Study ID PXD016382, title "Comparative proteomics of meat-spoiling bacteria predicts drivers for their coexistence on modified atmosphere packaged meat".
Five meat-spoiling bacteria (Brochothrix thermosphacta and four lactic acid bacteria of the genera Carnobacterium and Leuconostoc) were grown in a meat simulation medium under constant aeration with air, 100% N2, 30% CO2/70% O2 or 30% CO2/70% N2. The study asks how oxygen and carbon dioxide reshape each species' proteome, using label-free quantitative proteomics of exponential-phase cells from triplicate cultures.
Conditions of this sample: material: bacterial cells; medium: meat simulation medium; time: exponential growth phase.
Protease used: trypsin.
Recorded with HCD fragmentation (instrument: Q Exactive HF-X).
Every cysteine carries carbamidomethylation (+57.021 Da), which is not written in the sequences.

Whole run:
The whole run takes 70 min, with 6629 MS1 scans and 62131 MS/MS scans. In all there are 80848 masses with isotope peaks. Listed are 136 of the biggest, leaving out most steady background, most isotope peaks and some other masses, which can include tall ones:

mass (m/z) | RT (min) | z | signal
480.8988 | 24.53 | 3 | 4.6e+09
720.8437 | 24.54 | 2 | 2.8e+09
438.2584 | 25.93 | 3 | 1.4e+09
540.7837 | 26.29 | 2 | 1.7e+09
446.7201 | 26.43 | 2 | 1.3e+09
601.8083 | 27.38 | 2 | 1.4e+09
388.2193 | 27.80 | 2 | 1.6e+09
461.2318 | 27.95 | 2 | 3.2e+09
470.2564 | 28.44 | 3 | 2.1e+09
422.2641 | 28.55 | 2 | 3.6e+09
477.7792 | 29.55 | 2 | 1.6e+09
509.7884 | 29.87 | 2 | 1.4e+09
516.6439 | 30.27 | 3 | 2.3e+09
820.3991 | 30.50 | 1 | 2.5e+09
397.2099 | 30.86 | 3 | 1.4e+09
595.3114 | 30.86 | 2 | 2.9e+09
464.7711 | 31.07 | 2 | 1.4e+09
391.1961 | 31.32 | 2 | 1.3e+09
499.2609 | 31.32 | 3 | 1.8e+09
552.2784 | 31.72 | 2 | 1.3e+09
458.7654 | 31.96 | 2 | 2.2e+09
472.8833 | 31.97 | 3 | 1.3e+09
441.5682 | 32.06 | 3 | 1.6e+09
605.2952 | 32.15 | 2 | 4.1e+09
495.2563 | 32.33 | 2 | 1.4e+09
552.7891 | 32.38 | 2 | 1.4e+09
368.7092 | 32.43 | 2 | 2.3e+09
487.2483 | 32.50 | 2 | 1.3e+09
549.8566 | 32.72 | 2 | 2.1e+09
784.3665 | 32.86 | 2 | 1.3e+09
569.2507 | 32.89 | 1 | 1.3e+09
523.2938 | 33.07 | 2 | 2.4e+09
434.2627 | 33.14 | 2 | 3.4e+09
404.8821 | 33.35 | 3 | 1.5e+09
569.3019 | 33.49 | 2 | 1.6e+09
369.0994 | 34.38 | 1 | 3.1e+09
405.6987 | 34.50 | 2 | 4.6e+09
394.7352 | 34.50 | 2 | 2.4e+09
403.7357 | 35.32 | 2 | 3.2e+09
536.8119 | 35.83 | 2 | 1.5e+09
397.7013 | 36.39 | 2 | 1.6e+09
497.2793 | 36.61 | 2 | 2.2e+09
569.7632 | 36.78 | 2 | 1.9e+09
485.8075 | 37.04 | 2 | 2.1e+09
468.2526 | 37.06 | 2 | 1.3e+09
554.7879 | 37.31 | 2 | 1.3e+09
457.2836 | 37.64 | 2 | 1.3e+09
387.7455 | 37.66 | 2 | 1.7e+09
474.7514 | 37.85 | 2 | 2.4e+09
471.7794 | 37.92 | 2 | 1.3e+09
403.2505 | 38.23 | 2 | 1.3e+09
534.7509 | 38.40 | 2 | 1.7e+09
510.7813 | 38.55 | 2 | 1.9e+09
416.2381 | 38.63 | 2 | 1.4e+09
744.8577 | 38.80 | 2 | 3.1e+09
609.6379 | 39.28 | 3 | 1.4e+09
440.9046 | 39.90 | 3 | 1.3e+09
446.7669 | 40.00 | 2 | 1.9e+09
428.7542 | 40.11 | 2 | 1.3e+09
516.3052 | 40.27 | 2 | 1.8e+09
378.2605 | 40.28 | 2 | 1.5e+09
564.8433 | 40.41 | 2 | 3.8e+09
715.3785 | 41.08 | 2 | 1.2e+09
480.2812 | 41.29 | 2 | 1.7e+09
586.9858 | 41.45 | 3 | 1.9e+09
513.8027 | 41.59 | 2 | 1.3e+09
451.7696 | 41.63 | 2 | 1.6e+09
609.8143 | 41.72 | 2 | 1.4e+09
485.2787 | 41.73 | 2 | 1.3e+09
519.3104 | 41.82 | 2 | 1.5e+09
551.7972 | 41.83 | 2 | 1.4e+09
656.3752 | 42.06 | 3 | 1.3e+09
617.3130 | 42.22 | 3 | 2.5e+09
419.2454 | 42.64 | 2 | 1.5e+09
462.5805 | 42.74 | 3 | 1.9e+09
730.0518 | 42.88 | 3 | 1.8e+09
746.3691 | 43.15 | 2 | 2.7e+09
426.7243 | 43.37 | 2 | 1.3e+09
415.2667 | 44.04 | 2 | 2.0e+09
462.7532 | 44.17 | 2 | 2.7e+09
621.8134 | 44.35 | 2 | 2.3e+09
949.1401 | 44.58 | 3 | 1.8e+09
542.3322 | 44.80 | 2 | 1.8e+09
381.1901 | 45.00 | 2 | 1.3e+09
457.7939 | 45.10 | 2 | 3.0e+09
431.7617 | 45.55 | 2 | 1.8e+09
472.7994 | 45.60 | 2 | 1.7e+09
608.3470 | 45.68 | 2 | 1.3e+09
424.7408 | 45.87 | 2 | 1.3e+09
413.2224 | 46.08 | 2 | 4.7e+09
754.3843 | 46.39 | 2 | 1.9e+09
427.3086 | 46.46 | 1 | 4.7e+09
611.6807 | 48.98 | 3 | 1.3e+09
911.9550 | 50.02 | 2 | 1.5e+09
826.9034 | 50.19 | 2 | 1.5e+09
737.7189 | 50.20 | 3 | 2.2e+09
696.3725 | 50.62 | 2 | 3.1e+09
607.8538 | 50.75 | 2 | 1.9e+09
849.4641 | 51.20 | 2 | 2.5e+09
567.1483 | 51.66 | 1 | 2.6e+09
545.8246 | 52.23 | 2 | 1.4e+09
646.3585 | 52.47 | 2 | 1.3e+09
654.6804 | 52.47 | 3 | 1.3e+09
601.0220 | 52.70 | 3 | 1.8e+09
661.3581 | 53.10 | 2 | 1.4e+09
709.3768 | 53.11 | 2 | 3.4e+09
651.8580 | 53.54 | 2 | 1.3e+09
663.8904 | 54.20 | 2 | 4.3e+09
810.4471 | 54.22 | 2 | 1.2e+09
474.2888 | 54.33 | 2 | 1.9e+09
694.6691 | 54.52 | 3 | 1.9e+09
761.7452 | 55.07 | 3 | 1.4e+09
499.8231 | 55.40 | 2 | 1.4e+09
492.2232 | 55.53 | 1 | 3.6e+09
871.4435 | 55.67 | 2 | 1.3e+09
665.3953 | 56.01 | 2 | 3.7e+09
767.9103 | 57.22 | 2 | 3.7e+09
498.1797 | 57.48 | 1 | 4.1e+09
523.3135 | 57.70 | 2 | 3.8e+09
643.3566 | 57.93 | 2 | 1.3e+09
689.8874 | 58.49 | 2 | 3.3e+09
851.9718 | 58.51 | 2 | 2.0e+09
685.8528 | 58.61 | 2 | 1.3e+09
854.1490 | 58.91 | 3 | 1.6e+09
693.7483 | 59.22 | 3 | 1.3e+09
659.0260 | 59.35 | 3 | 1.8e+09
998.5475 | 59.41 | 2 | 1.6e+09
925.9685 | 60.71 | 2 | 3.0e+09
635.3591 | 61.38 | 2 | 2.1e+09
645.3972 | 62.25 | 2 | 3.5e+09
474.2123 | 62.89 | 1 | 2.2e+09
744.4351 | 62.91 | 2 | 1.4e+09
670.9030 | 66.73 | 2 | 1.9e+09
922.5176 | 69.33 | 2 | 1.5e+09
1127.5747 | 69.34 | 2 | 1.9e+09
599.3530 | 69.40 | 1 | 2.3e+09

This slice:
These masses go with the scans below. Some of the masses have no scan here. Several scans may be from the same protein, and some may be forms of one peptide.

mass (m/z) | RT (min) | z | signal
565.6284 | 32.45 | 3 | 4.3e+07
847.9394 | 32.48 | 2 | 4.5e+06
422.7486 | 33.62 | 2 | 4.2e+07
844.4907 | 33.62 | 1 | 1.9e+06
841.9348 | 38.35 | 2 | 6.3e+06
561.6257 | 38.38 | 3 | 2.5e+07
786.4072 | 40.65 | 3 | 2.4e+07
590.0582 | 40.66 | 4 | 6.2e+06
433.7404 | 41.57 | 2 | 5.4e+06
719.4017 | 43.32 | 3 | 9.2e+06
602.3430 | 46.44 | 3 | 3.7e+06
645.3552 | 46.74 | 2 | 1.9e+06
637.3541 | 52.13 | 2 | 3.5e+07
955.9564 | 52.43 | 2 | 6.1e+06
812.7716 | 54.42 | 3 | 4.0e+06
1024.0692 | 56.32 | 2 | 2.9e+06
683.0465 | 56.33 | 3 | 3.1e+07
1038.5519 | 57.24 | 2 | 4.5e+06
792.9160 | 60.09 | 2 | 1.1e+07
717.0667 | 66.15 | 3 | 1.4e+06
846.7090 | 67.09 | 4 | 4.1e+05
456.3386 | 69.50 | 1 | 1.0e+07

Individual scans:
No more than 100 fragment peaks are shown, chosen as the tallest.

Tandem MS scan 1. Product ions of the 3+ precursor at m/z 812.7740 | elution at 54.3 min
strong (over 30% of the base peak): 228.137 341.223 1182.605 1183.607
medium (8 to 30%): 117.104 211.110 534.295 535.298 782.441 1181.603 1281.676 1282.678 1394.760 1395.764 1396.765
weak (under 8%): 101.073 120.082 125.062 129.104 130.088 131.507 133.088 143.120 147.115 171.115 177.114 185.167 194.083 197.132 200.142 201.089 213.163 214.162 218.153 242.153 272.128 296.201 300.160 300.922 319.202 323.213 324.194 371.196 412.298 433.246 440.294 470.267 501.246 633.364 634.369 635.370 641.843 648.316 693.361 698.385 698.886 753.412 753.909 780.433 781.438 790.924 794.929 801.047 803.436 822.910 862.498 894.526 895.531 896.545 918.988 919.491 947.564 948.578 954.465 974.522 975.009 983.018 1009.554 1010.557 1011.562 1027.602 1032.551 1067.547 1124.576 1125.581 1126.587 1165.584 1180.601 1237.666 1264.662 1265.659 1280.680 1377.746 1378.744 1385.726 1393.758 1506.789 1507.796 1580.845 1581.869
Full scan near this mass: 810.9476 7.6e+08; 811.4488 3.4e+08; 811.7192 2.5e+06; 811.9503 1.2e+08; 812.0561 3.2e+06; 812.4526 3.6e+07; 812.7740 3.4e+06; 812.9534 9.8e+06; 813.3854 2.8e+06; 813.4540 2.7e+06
Assignment: VAAEVQGGAAPVFGIINGYDKETK via the M+2 peak, 90%
Source protein: Cell shape-determining protein MreC (mreC, A0AAW9K013)
Annotation: b(13)-NH3 3rd isotope (1183.607), b(13)-NH3 2nd isotope (1182.605), b(13)-NH3 isotope (1181.603), b(4) (371.196), y(14)^2+ (790.924), b(2) (171.115), b(3) (242.153), y(18)^2+ isotope (919.491), y(1) (147.115), y(18)^2+ (918.988), b(13)-NH3 (1180.601), y(1)-H2O (129.104), Q immonium (101.073), y(9) (1067.547), b(5) (470.267), y(11) (1237.666), y(8) (954.465), y(14) (1580.845), a(2) (143.120), F immonium (120.082), y(20)^2+ (1032.551), y(19)^2+ (983.018), y(1)-NH3 (130.088)

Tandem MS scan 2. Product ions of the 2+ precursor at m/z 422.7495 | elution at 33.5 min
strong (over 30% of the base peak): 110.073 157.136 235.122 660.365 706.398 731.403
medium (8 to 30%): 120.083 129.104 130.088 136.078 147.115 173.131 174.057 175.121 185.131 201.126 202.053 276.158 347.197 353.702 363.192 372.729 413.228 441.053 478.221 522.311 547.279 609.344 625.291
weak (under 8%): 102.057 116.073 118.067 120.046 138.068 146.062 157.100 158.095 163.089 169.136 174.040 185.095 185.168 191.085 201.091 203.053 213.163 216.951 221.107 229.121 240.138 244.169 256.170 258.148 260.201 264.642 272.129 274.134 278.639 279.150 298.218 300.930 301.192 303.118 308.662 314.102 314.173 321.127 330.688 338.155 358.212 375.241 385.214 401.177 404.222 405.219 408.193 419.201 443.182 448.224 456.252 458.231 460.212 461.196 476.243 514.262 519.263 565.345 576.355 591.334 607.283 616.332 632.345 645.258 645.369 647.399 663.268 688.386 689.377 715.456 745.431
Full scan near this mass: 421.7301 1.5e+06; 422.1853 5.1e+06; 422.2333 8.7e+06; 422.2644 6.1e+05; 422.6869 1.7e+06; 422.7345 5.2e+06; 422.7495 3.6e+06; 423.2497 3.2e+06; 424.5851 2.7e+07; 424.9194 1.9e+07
Assignment: IALAEAEK, 99%
Source protein: NAD(P)-dependent oxidoreductase (RAK27_07420, A0AAW9K541)
Annotation: y(6) (660.365), y(7) (731.403), a(2) (157.136), b(2) (185.131), y(1)-H2O (129.104), y(5) (547.279), y(1) (147.115), y(3) (347.197), y(2) (276.158), y(1)-NH3 (130.088), y(2)-H2O (258.148), y(4) (476.243), int. ALAE (385.214), int. AEA (272.129), y(4)-H2O (458.231), int. LAE (314.173), E immonium (102.057), int. ALA (256.170), y(6)^2+ (330.688), b(3) (298.218)

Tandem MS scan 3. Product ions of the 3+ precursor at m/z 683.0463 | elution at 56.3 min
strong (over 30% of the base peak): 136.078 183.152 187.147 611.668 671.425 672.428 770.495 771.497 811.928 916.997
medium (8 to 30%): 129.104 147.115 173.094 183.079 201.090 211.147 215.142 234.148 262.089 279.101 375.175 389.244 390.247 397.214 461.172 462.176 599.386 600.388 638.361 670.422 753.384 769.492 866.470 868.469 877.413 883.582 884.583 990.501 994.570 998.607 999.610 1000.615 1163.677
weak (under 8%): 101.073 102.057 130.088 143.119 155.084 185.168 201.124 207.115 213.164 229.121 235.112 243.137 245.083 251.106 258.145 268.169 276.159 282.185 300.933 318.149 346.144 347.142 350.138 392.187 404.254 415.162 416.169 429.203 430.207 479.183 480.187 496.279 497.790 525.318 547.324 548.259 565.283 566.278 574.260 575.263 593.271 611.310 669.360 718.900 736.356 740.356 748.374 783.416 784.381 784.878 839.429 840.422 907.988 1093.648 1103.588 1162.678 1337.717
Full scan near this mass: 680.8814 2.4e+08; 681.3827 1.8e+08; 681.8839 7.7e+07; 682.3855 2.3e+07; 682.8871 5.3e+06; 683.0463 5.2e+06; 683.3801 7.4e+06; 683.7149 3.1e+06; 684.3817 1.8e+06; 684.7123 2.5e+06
Assignment: TLPIGEVDEVKLDSFGLSK, 99%
Source protein: Cell shape-determining protein MreC (mreC, A0AAW9K013)
Annotation: a(2) (187.147), y(15)^2+ (811.928), y(17)^3+ (611.668), y(17)^2+ (916.997), b(2) (215.142), y(16)^2+ (868.469), y(1)-H2O (129.104), y(8) (866.470), y(2) (234.148), y(1) (147.115), y(9) (994.570), int. PIGE (397.214), y(6) (638.361), y(7) (753.384), y(13)^2+ (718.900), int. PIGEVD (611.310), y(12)^2+ (669.360), int. PIG (268.169), y(12) (1337.717), y(10)^2+ (547.324), y(1)-NH3 (130.088), y(4) (404.254), y(9)^2+ (497.790), int. DSF (350.138), E immonium (102.057), y(10) (1093.648), y(14)^2+ (783.416), y(17)-H2O^2+ (907.988), y(7)-NH3 (736.356)

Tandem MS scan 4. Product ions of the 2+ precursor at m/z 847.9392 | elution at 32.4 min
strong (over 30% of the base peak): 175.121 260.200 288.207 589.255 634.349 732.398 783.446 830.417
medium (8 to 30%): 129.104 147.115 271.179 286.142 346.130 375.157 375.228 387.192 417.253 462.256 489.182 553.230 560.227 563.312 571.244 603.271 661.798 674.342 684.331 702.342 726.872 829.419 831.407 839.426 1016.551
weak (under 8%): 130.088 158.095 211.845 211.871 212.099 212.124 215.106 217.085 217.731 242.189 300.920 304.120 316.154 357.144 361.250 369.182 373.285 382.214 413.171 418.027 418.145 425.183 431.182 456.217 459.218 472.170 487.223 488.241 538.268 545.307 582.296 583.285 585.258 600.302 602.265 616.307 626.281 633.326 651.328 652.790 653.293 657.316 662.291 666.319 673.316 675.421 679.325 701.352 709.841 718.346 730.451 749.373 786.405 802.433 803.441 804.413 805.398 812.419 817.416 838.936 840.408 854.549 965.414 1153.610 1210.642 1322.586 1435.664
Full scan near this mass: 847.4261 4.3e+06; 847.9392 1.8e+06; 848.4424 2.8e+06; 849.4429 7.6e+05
Assignment: LENQGHGNDGTQALIK, 90%
Source protein: NAD(P)-dependent oxidoreductase (RAK27_07420, A0AAW9K541)
Annotation: y(2) (260.200), y(1) (147.115), y(14)^2+ (726.872), b(13)^2+ (661.798), prec-NH3^2+ (839.426), y(10) (1016.551), y(1)-H2O (129.104), prec-H2O^2+ (838.936), b(6)-NH3 (662.291), y(12) (1210.642), b(14) (1435.664), b(13)-NH3^2+ (653.293), y(11) (1153.610), y(7) (730.451), b(6) (679.325), b(14)^2+ (718.346), b(12)^2+ (626.281), b(13) (1322.586), b(9) (965.414), y(1)-NH3 (130.088), b(13)-H2O^2+ (652.790), y(2)-H2O (242.189), a(6) (651.328), y(3) (373.285)

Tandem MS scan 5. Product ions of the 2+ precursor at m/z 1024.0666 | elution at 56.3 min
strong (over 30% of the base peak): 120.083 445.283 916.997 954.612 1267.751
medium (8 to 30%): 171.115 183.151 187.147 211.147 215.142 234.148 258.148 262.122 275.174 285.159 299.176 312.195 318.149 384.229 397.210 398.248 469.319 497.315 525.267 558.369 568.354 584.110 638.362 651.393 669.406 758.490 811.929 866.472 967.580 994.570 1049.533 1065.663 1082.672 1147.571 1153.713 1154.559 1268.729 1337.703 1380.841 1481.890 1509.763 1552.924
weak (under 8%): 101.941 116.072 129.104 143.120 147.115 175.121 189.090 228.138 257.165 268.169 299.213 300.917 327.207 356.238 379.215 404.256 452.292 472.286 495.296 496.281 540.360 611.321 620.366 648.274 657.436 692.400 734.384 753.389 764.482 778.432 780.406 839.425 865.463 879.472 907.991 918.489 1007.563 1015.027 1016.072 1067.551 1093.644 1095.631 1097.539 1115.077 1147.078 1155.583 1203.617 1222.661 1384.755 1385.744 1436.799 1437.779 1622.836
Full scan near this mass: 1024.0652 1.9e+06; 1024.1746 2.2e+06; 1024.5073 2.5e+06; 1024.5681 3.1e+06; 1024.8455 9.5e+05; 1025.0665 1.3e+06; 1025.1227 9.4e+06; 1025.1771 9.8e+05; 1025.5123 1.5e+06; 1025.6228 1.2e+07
The same neutral mass as scan 3, at another charge and at about the same time. The peaks in common include that scan's y(6), y(7), y(8), y(9), y(10), y(12), y(15)^2+ and y(17)^2+.
Assignment: TLPIGEVDEVKLDSFGLSK, 99%
Source protein: Cell shape-determining protein MreC (mreC, A0AAW9K013)
Annotation: y(17)^2+ (916.997), F immonium (120.083), a(2) (187.147), y(15)^2+ (811.929), b(2) (215.142), y(6) (638.362), y(2) (234.148), y(12) (1337.703), y(9) (994.570), y(8) (866.472), b(3) (312.195), int. GLS (258.148), y(17)-H2O^2+ (907.991), y(15) (1622.836), y(4) (404.256), int. PIGEV (496.281), int. PIG (268.169), y(1)-H2O (129.104), y(1) (147.115), y(10) (1093.644), y(7) (753.389), b(7)-H2O (692.400)

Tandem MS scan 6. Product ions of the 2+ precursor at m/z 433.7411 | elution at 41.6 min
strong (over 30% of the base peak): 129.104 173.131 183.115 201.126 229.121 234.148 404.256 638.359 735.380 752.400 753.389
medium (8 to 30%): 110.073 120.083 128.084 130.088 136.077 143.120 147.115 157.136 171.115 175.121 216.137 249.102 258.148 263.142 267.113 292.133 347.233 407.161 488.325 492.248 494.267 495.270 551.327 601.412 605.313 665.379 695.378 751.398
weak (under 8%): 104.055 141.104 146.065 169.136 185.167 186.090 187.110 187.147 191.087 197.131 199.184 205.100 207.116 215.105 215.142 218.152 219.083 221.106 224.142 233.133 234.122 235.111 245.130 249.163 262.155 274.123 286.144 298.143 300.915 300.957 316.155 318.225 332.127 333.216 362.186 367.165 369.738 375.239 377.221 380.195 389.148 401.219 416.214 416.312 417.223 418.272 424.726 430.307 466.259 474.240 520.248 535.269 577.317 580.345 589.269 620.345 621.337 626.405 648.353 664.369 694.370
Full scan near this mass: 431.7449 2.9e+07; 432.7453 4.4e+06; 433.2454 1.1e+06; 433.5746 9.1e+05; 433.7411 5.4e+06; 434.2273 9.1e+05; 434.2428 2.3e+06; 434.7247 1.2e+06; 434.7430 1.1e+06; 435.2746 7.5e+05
Relative to scan 3, this peptide measures about 1180.65 Da lighter. Recurring here: that scan's y(1), y(2), y(4), y(6) and y(7).
Assignment: LDSFGLSK, 99%
Source protein: Cell shape-determining protein MreC (mreC, A0AAW9K013)
Annotation: y(7) (753.389), y(6) (638.359), a(2) (201.126), y(2) (234.148), b(2) (229.121), y(1)-H2O (129.104), y(4) (404.256), y(7)-H2O (735.380), F immonium (120.083), y(1) (147.115), int. SFG (292.133), y(5) (551.327), int. DSFG (407.161), y(3) (347.233), int. GL-CO (143.120), y(1)-NH3 (130.088), y(2)-H2O (216.137), int. GLS (258.148), int. GL (171.115), int. SF-CO (207.116), y(6)-H2O (620.345), b(3) (316.155), b(5) (520.248), int. SF (235.111), b(3)-H2O (298.143), y(6)-NH3 (621.337), int. FG (205.100), int. SFG-H2O (274.123)

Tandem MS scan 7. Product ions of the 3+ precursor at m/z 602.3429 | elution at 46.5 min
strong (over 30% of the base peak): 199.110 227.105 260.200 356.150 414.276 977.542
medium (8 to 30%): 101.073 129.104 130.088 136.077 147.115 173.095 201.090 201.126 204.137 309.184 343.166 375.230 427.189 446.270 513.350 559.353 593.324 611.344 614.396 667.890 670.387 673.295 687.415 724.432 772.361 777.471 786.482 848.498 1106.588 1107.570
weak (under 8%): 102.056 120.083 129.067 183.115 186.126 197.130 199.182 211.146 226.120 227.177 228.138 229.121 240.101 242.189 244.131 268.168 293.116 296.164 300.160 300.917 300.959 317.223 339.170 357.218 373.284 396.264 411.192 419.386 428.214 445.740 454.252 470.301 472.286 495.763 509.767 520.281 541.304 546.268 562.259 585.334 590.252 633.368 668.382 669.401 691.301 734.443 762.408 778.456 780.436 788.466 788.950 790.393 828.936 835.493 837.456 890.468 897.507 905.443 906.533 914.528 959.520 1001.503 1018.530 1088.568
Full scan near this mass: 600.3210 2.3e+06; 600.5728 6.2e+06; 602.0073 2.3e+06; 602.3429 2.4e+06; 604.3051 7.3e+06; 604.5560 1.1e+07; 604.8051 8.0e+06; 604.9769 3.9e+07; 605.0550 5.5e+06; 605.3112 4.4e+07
Assignment: IDKLYEQQVQLADLK via the M+1 peak, 99%
Source protein: Cell shape-determining protein MreC (mreC, A0AAW9K013)
Annotation: y(2) (260.200), y(1)-H2O (129.104), y(6) (687.415), y(1) (147.115), y(7) (786.482), y(5) (559.353), y(6)-NH3 (670.387), Y immonium (136.077), Q immonium (101.073), y(4) (446.270), a(2) (201.126), y(1)-NH3 (130.088), y(3) (375.230), y(6)-H2O (669.401), b(4) (470.301), b(8) (1018.530), b(7) (890.468), b(2) (229.121), b(7)^2+ (445.740), b(3) (357.218), b(5) (633.368), E immonium (102.056), y(14)-NH3^2+ (837.456), b(6) (762.408), y(8)-NH3 (897.507), y(8) (914.528), y(2)-H2O (242.189), int. DKLY (520.281), int. LAD (300.160), b(8)^2+ (509.767), y(13)^2+ (788.466), b(8)-NH3 (1001.503)

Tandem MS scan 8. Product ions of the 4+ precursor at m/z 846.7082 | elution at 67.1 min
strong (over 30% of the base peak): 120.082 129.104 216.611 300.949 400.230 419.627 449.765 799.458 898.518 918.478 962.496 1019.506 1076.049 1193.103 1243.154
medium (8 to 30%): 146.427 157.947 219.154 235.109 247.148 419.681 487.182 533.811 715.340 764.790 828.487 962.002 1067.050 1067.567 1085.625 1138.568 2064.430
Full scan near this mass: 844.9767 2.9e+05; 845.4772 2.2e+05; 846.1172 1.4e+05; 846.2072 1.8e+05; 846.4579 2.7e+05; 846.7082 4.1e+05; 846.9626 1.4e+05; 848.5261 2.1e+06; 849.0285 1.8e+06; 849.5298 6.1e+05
Assignment: VFAKPANAVVSFIDSIDDLKNTYEENQLLK via the M+2 peak, 90%
Source protein: Cell shape-determining protein MreC (mreC, A0AAW9K013)
Annotation: b(8) (799.458), F immonium (120.082), y(20)^2+ (1193.103), y(17)^2+ (1019.506), b(9) (898.518), b(9)^2+ (449.765), y(18)^2+ (1076.049), b(8)^2+ (400.230), y(16)^2+ isotope (962.496), y(1)-H2O (129.104), y(15)^2+ (918.478), a(2) (219.154), y(18)-H2O^2+ (1067.050), b(11)-H2O^2+ (533.811), int. SF (235.109), y(16)^2+ (962.002), b(2) (247.148)

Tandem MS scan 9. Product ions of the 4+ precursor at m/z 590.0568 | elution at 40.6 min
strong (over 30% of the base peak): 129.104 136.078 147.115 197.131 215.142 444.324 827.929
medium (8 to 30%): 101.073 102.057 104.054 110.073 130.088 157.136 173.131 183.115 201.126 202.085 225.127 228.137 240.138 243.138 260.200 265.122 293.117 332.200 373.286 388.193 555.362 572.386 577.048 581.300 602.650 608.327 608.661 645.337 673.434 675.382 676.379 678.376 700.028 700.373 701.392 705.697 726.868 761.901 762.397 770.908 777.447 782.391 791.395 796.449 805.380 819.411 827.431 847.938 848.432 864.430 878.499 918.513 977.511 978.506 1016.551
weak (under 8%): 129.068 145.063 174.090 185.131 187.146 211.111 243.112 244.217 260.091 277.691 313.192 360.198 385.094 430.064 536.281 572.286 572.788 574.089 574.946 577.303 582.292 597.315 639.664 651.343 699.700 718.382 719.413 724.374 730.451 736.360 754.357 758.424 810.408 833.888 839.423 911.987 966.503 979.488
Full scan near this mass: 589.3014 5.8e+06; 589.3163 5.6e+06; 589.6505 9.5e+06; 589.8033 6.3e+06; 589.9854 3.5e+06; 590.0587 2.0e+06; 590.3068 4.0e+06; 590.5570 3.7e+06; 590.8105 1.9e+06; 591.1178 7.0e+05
Against scan 4, the neutral mass is about 662.33 Da heavier. Shared peaks include that scan's y(1), y(2), y(3), y(7), y(10) and y(14)^2+.
Assignment: ELYEKLENQGHGNDGTQALIK, 99%
Source protein: NAD(P)-dependent oxidoreductase (RAK27_07420, A0AAW9K541)
Annotation: Y immonium (136.078), y(1)-H2O (129.104), a(2) (215.142), y(1) (147.115), y(4) (444.324), y(1)-NH3 (130.088), y(2) (260.200), y(19)^3+ (705.697), y(5) (572.386), Q immonium (101.073), int. YE (293.117), a(1) (102.057), y(17)^3+ isotope (608.661), int. YE-CO (265.122), y(16)^2+ isotope (848.432), y(15)-H2O^2+ (782.391), y(17)^3+ (608.327), b(2)-H2O (225.127), y(3) (373.286), H immonium (110.073), y(5)-NH3 (555.362), b(5)-H2O (645.337), y(10) (1016.551), y(16)^2+ (847.938), b(2) (243.138), b(14)-H2O^2+ (805.380), y(14)^2+ (726.868), b(3)-H2O (388.193), y(6) (673.434), int. AL-CO (157.136), y(15)^2+ (791.395), y(7) (730.451), b(6)-H2O (758.424), y(17)^2+ (911.987), y(3)^2+ (187.146), y(18)^3+ (651.343), int. AL (185.131), b(15)-H2O^2+ (833.888), y(16)-NH3^2+ (839.423), int. NQ (243.112), int. QAL (313.192)

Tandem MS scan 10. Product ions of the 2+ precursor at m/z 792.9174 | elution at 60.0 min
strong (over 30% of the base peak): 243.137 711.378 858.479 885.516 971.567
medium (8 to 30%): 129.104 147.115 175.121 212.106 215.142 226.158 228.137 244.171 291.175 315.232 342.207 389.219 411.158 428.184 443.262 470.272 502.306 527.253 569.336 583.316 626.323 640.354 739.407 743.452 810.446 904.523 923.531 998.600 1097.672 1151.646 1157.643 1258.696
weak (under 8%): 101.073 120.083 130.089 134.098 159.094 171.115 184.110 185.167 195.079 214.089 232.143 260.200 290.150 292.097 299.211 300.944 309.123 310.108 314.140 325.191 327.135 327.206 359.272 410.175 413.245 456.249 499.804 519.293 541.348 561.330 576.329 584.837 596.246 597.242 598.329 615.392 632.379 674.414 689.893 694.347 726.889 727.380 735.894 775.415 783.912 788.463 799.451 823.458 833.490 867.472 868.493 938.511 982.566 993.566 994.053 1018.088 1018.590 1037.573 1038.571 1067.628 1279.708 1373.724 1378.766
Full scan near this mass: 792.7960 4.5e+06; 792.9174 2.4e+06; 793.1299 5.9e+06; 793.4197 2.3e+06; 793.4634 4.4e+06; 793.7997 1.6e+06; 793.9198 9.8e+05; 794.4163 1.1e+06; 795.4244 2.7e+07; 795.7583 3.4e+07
Assignment: NPDTWIDQIIVDR, 99%
Source protein: Cell shape-determining protein MreC (mreC, A0AAW9K013)
Annotation: y(7) (858.479), y(8) (971.567), y(9) (1157.643), b(2) (212.106), y(10) (1258.696), y(3) (389.219), b(4) (428.184), y(1) (175.121), y(4) (502.306), b(4)-NH3 (411.158), y(6) (743.452), Q immonium (101.073), b(4)-H2O (410.175), y(12)^2+ (735.894), W immonium (159.094), b(2)-NH3 (195.079), y(2) (290.150), y(11) (1373.724), b(3)-NH3 (310.108), a(2) (184.110), int. PDT (314.140), y(5) (615.392), b(3)-H2O (309.123), b(3) (327.135), y(12)-H2O^2+ (726.889), y(12)-NH3^2+ (727.380), b(5)-NH3 (597.242), prec-H2O^2+ (783.912)
Further peaks fit a co-eluting peptide: LEVAGVPKDELQVLPNLSDVIK (3+, m/z 792.80): y(1) (147.115), b(2) (243.137), y(2) (260.200), b(3) (342.207), y(3) (359.272), b(4) (413.245), y(5) (561.330), b(6) (569.336), y(6) (674.414), y(7) (788.463), y(8) (885.516), y(9) (998.600), y(10) (1097.672), b(11) (1151.646), b(12) (1279.708)

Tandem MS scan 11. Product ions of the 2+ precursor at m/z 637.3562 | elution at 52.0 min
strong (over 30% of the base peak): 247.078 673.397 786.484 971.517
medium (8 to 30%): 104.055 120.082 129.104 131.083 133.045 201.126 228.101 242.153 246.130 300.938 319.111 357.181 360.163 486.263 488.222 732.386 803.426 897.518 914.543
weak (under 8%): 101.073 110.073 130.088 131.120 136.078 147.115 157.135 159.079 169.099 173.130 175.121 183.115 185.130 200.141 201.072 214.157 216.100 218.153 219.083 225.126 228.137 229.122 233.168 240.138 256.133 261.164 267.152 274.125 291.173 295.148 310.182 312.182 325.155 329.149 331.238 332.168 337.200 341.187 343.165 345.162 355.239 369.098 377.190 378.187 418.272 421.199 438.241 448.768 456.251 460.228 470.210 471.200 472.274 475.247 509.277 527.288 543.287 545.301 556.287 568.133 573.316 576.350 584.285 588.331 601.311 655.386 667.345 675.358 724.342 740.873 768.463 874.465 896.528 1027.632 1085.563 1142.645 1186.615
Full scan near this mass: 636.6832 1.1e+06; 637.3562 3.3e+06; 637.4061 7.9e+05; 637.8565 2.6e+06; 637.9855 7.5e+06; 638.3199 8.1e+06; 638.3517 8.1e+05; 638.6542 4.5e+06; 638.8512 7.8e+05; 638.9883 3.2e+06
Assignment: MDIQLPGTSLAK, 99%
Source protein: NAD(P)-dependent oxidoreductase (RAK27_07420, A0AAW9K541)
Annotation: y(7) (673.397), b(2) (247.078), y(8) (786.484), int. IQ (242.153), b(4) (488.222), b(3) (360.163), y(9) (914.543), y(1)-H2O (129.104), y(9)-NH3 (897.518), int. DIQ (357.181), M immonium (104.055), y(2)-NH3 (201.126), y(1) (147.115), b(5) (601.311), a(2) (219.083), y(7)-H2O (655.386), int. PGTSLA (527.288), int. DI (229.122), Q immonium (101.073), int. PGTSL (456.251), int. IQL (355.239), y(2)-H2O (200.141), y(4) (418.272), int. PGTS (343.165), y(10) (1027.632), int. LA (185.130), int. LA-CO (157.135), int. IQ-CO (214.157), y(7)^2+ (337.200), a(5) (573.316), b(4)-NH3 (471.200), y(2) (218.153), int. PGT (256.133), y(1)-NH3 (130.088), b(4)-H2O (470.210), a(3) (332.168), y(9)-H2O (896.528), b(5)-NH3 (584.285), a(4) (460.228), y(9)-H2O^2+ (448.768), y(3) (331.238)
Further peaks fit a co-eluting peptide: SACLFFTNPAAGSIYHR (3+, m/z 637.99): b(2) (159.079), y(1) (175.121), y(2) (312.182), b(3) (319.111), y(3) (475.247), y(4) (588.331), y(6) (732.386), y(7) (803.426), y(8) (874.465), y(9) (971.517), y(10) (1085.563), y(11) (1186.615)

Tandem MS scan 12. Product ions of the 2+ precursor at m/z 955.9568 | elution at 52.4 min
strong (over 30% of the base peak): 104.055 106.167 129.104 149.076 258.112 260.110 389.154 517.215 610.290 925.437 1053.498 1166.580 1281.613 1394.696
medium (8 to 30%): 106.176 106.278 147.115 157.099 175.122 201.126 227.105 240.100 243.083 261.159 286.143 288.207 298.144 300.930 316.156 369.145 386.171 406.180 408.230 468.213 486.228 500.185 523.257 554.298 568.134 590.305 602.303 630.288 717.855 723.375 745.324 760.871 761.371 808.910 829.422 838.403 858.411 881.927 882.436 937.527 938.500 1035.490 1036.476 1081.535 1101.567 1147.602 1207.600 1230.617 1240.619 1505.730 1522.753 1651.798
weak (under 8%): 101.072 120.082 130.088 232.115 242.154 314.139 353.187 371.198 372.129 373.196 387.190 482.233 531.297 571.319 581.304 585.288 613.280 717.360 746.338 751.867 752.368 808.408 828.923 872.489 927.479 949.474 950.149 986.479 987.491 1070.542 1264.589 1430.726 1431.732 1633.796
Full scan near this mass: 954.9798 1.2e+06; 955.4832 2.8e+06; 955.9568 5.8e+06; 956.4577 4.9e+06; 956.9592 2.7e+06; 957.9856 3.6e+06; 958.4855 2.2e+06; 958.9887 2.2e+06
Assignment: MQEQLDLQSDISDFNK, 99%
Source protein: Cell shape-determining protein MreC (mreC, A0AAW9K013)
Annotation: b(2) (260.110), y(11) (1281.613), y(8) (925.437), y(5) (610.290), M immonium (104.055), b(3) (389.154), y(10) (1166.580), y(12) (1394.696), y(9) (1053.498), y(1)-H2O (129.104), b(4) (517.215), int. QE (258.112), y(3) (408.230), y(2) (261.159), y(14) (1651.798), y(9)-NH3 (1036.476), y(6) (723.375), b(2)-NH3 (243.083), b(6) (745.324), y(4) (523.257), y(1) (147.115), y(7) (838.403), y(15)-NH3^2+ isotope (882.436), y(13) (1522.753), int. QE-H2O (240.100), int. QEQ (386.171), b(7) (858.411), int. SDI-H2O (298.144), b(4)-NH3 (500.185), int. SDI (316.156), y(15)-NH3^2+ (881.927), y(9)-H2O (1035.490), y(13)-NH3 (1505.730), int. EQLD (486.228), int. IS (201.126), b(8) isotope (987.491), Q immonium (101.072), int. EQL (371.198), y(1)-NH3 (130.088), a(2) (232.115), y(11)-NH3 (1264.589), int. QL (242.154), F immonium (120.082), y(14)-H2O (1633.796), b(8) (986.479), b(3)-NH3 (372.129), int. EQL-H2O (353.187), b(5)-NH3 (613.280)
Further peaks fit a co-eluting peptide: GVEVWLDRDHPESIEGGDELVLNER (3+, m/z 955.15): b(2) (157.099), y(1) (175.122), b(3) (286.143), y(4) (531.297), y(7) (872.489), b(9) (1070.542), y(10) (1101.567), b(10) (1207.600), y(11) (1230.617), y(13) (1430.726)

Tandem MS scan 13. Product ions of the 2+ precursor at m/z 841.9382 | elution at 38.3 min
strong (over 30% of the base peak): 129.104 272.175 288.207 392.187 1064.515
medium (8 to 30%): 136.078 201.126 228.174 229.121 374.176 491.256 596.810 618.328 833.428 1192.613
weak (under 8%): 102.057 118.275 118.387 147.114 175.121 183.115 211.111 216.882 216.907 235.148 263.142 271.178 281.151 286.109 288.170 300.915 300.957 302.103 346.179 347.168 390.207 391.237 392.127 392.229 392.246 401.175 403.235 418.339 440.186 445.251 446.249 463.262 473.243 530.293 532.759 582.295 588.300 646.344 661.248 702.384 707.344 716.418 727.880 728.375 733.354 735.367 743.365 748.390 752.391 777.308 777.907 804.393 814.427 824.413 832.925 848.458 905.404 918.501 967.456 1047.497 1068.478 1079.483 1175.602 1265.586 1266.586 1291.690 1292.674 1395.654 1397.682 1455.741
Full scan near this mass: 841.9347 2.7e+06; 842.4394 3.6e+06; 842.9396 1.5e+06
Assignment: EVYVKPYADTNDIR, 99%
Source protein: Cell shape-determining protein MreC (mreC, A0AAW9K013)
Annotation: y(9) (1064.515), b(3) (392.187), y(2) (288.207), b(2) (229.121), Y immonium (136.078), b(3)-H2O (374.176), y(10) (1192.613), int. VK (228.174), y(10)^2+ (596.810), b(4) (491.256), y(5) (618.328), a(2) (201.126), prec-NH3^2+ (833.428), prec-H2O^2+ (832.925), int. VY-CO (235.148), y(1) (175.121), a(4) (463.262), int. VY (263.142), y(11) (1291.690), y(12)^2+ isotope (728.375), y(12)^2+ (727.880), b(12) (1395.654), y(8) (967.456), y(7) (804.393), y(9)^2+ (532.759), b(4)-H2O (473.243), b(2)-H2O (211.111), int. YVK (391.237), y(6) (733.354), y(9)-NH3 (1047.497), y(11)^2+ (646.344), y(2)-NH3 (271.178), y(3) (403.235), y(10)-NH3^2+ (588.300), a(1) (102.057)

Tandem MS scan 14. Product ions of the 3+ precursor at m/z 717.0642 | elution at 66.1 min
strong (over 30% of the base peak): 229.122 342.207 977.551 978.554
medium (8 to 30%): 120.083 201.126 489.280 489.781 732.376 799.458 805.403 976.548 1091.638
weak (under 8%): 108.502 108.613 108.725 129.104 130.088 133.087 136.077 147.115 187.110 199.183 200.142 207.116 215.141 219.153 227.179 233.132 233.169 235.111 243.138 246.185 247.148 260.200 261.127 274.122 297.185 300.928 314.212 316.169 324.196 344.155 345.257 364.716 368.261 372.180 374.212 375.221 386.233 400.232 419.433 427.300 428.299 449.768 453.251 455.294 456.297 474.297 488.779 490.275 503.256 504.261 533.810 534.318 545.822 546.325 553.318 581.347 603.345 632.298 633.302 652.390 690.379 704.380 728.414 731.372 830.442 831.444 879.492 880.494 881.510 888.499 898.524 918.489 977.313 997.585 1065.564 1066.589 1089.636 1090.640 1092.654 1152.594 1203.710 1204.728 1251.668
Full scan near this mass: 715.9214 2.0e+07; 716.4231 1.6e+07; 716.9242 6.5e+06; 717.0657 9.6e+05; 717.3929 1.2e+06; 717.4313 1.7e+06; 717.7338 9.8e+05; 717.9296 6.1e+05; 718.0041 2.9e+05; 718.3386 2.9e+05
Assignment: VFAKPANAVVSFIDSIDDLK, 90%
Source protein: Cell shape-determining protein MreC (mreC, A0AAW9K013)
Annotation: b(8) (799.458), F immonium (120.083), y(7) (805.403), y(10) (1152.594), b(8)^2+ (400.232), y(8) (918.489), b(9) (898.524), y(6) (690.379), y(11) (1251.668), y(1) (147.115), y(1)-H2O (129.104), y(5) (603.345), b(9)-NH3 (881.510), a(2) (219.153), y(9) (1065.564), b(9)^2+ (449.768), b(2) (247.148), y(2) (260.200), b(11)-H2O^2+ (533.810), b(7) (728.414), y(1)-NH3 (130.088), b(7)^2+ (364.716), b(10) (997.585)

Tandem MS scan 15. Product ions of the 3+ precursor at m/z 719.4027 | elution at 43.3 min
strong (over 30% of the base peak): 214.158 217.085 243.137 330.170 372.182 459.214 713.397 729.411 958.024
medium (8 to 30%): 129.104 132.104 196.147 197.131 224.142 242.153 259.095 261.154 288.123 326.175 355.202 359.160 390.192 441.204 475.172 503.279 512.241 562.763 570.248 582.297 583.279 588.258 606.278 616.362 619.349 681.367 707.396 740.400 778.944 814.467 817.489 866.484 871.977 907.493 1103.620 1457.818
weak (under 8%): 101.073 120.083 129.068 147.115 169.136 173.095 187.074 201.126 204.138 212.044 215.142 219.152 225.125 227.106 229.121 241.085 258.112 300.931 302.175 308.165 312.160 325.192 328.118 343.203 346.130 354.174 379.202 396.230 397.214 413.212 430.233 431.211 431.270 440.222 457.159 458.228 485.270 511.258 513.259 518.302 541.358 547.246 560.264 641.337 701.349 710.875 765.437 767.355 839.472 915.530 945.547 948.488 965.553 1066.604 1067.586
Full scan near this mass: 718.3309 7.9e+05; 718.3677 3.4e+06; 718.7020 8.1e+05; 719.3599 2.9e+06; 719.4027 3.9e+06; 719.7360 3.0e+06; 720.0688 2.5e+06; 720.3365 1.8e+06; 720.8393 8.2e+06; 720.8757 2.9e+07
Assignment: QITADAVPEKGTQVVTSGLGGK, 99%
Source protein: Cell shape-determining protein MreC (mreC, A0AAW9K013)
Annotation: y(15)^2+ (729.411), a(2) (214.158), prec-H2O^3+ (713.397), y(20)^2+ (958.024), y(1)-H2O (129.104), b(3)-NH3 (326.175), b(2) (242.153), y(18)^2+ (871.977), y(7) (619.349), int. VP (197.131), y(15) (1457.818), y(16)^2+ (778.944), b(7)-H2O (681.367), b(5)-NH3 (512.241), int. TAD (288.123), b(6)-NH3 (583.279), y(12) (1103.620), int. TADA (359.160), y(19)^2+ (907.493), int. PEK (355.202), y(17)^2+ (814.467), y(13)^2+ (616.362), y(9) (817.489), b(2)-H2O (224.142), b(6)-H2O (582.297), int. VT (201.126), int. PEKGTQ (641.337), b(5)-H2O (511.258), y(6) (518.302), b(2)-NH3 (225.125), a(1) (101.073), b(4)-NH3 (397.214), int. PE (227.106), y(1) (147.115), int. IT (215.142), int. ADA (258.112), b(3)-H2O (325.192), y(10) (945.547), int. TA (173.095), y(2) (204.138), b(3) (343.203), b(4)-H2O (396.230), y(5) (431.270), b(14)-H2O^2+ (710.875), int. VP-CO (169.136), int. AD (187.074)

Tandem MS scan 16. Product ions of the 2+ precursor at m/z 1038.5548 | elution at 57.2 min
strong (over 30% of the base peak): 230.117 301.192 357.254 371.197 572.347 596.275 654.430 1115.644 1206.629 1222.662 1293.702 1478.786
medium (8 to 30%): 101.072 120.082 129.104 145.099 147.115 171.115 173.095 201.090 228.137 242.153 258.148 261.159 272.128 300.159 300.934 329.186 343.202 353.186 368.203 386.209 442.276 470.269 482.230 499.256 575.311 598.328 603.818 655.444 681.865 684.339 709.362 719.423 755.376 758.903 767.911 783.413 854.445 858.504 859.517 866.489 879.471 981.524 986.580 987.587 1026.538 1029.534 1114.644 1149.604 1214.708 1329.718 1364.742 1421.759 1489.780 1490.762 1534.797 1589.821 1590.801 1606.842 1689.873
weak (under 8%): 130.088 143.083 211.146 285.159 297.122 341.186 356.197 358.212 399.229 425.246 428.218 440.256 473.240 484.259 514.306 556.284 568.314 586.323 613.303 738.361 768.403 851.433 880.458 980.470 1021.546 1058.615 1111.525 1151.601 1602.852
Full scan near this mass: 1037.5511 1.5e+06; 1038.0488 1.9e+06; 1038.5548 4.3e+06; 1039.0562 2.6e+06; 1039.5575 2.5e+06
Assignment: VAAEVQGGAAPVFGIINGYDK, 99%
Source protein: Cell shape-determining protein MreC (mreC, A0AAW9K013)
Annotation: y(11) (1222.662), b(4) (371.197), y(15) (1478.786), y(12) (1293.702), y(5) (596.275), b(5) (470.269), y(1)-H2O (129.104), y(6) (709.362), b(3) (242.153), y(9) (1026.538), y(16) (1606.842), y(8) (879.471), y(14) (1421.759), int. AAE (272.128), y(1) (147.115), b(2) (171.115), y(16)-NH3 (1589.821), b(9) (783.413), int. AEV (300.159), b(10) (854.445), y(4) (482.230), a(4) (343.202), y(13) (1364.742), b(6) (598.328), b(4)-H2O (353.186), Q immonium (101.072), F immonium (120.082), int. VQG (285.159), int. PVFGI (514.306), int. AEVQ (428.218), y(1)-NH3 (130.088)

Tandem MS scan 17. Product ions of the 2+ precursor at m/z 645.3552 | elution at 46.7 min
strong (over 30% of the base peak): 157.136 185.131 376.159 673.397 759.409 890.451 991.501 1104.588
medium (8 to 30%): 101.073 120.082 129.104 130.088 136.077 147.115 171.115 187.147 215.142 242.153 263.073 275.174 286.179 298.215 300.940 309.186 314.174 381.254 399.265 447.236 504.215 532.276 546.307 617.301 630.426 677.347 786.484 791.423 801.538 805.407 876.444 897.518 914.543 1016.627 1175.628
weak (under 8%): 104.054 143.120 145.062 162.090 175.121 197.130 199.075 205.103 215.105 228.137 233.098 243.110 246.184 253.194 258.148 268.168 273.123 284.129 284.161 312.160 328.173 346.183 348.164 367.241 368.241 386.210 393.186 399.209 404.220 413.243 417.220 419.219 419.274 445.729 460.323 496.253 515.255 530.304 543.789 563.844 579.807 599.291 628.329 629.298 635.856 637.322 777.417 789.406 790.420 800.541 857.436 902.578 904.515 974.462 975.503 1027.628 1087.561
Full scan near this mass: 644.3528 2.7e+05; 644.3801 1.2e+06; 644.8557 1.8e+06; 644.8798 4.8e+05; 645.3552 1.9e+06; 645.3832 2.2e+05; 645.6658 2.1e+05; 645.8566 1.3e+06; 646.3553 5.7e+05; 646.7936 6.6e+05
Assignment: IALTMLNQEQK via the M+1 peak, 90%
Source protein: Tex family protein (RAK27_02240, A0AAW9K2F2)
Annotation: b(2) (185.131), y(8) (991.501), a(2) (157.136), y(6) (759.409), y(7) (890.451), y(9) (1104.588), y(1) (147.115), y(1)-H2O (129.104), Q immonium (101.073), b(3) (298.215), y(10) (1175.628), int. ALT (286.179), y(1)-NH3 (130.088), y(4) (532.276), b(4)-H2O (381.254), b(4) (399.265), y(2) (275.174), int. LTM-H2O (328.173), y(3)-H2O (386.210), y(2)-NH3 (258.148), y(9)-H2O^2+ (543.789), int. LTM (346.183), b(5) (530.304), prec-H2O^2+ (635.856), y(3) (404.220), y(5)-NH3 (629.298), int. ALTM (417.220), y(4)-NH3 (515.255), M immonium (104.054), y(9)-NH3 (1087.561), y(7)^2+ (445.729), int. ALT-H2O (268.168), y(8)^2+ (496.253), y(10)-NH3^2+ (579.807)
Further peaks fit a co-eluting peptide: VDVVAQMVSANR (2+, m/z 644.85): y(1) (175.121), b(2) (215.105), b(3) (314.174), b(4) (413.243), y(4) (447.236), y(5) (546.307), y(6) (677.347), y(7) (805.407), y(8) (876.444)

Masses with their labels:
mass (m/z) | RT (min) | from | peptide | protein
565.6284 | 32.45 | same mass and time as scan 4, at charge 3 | LENQGHGNDGTQALIK | NAD(P)-dependent oxidoreductase (A0AAW9K541)
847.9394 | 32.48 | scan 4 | LENQGHGNDGTQALIK | NAD(P)-dependent oxidoreductase (A0AAW9K541)
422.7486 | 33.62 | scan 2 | IALAEAEK | NAD(P)-dependent oxidoreductase (A0AAW9K541)
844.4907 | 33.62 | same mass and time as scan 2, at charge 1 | IALAEAEK | NAD(P)-dependent oxidoreductase (A0AAW9K541)
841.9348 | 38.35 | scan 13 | EVYVKPYADTNDIR | mreC
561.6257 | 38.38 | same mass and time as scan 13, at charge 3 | EVYVKPYADTNDIR | mreC
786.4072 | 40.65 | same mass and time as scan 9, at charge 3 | ELYEKLENQGHGNDGTQALIK | NAD(P)-dependent oxidoreductase (A0AAW9K541)
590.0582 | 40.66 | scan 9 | ELYEKLENQGHGNDGTQALIK | NAD(P)-dependent oxidoreductase (A0AAW9K541)
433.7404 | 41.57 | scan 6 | LDSFGLSK | mreC
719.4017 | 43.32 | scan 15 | QITADAVPEKGTQVVTSGLGGK | mreC
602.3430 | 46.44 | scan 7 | IDKLYEQQVQLADLK via the M+1 peak | mreC
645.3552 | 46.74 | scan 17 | IALTMLNQEQK via the M+1 peak | Tex family protein (A0AAW9K2F2)
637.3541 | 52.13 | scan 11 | MDIQLPGTSLAK | NAD(P)-dependent oxidoreductase (A0AAW9K541)
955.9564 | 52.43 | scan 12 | MQEQLDLQSDISDFNK | mreC
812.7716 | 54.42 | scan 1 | VAAEVQGGAAPVFGIINGYDKETK via the M+2 peak | mreC
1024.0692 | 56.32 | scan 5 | TLPIGEVDEVKLDSFGLSK | mreC
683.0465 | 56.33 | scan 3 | TLPIGEVDEVKLDSFGLSK | mreC
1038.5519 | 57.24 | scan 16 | VAAEVQGGAAPVFGIINGYDK | mreC
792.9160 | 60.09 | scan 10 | NPDTWIDQIIVDR | mreC
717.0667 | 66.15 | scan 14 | VFAKPANAVVSFIDSIDDLK | mreC
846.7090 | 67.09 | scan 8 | VFAKPANAVVSFIDSIDDLKNTYEENQLLK via the M+2 peak | mreC
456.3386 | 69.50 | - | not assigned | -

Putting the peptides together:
- Scans 1, 3, 5, 6, 7, 8, 10, 12, 13, 14, 15 and 16: 11 peptides of Cell shape-determining protein MreC (mreC, A0AAW9K013). These scans cover residues 51-80, 83-97, 103-118, 127-139, 184-207, 213-234 and 238-270 of its 283 residues.
- Scans 2, 4, 9 and 11: 4 peptides of NAD(P)-dependent oxidoreductase (RAK27_07420, A0AAW9K541). These scans cover residues 245-285 of its 297 residues.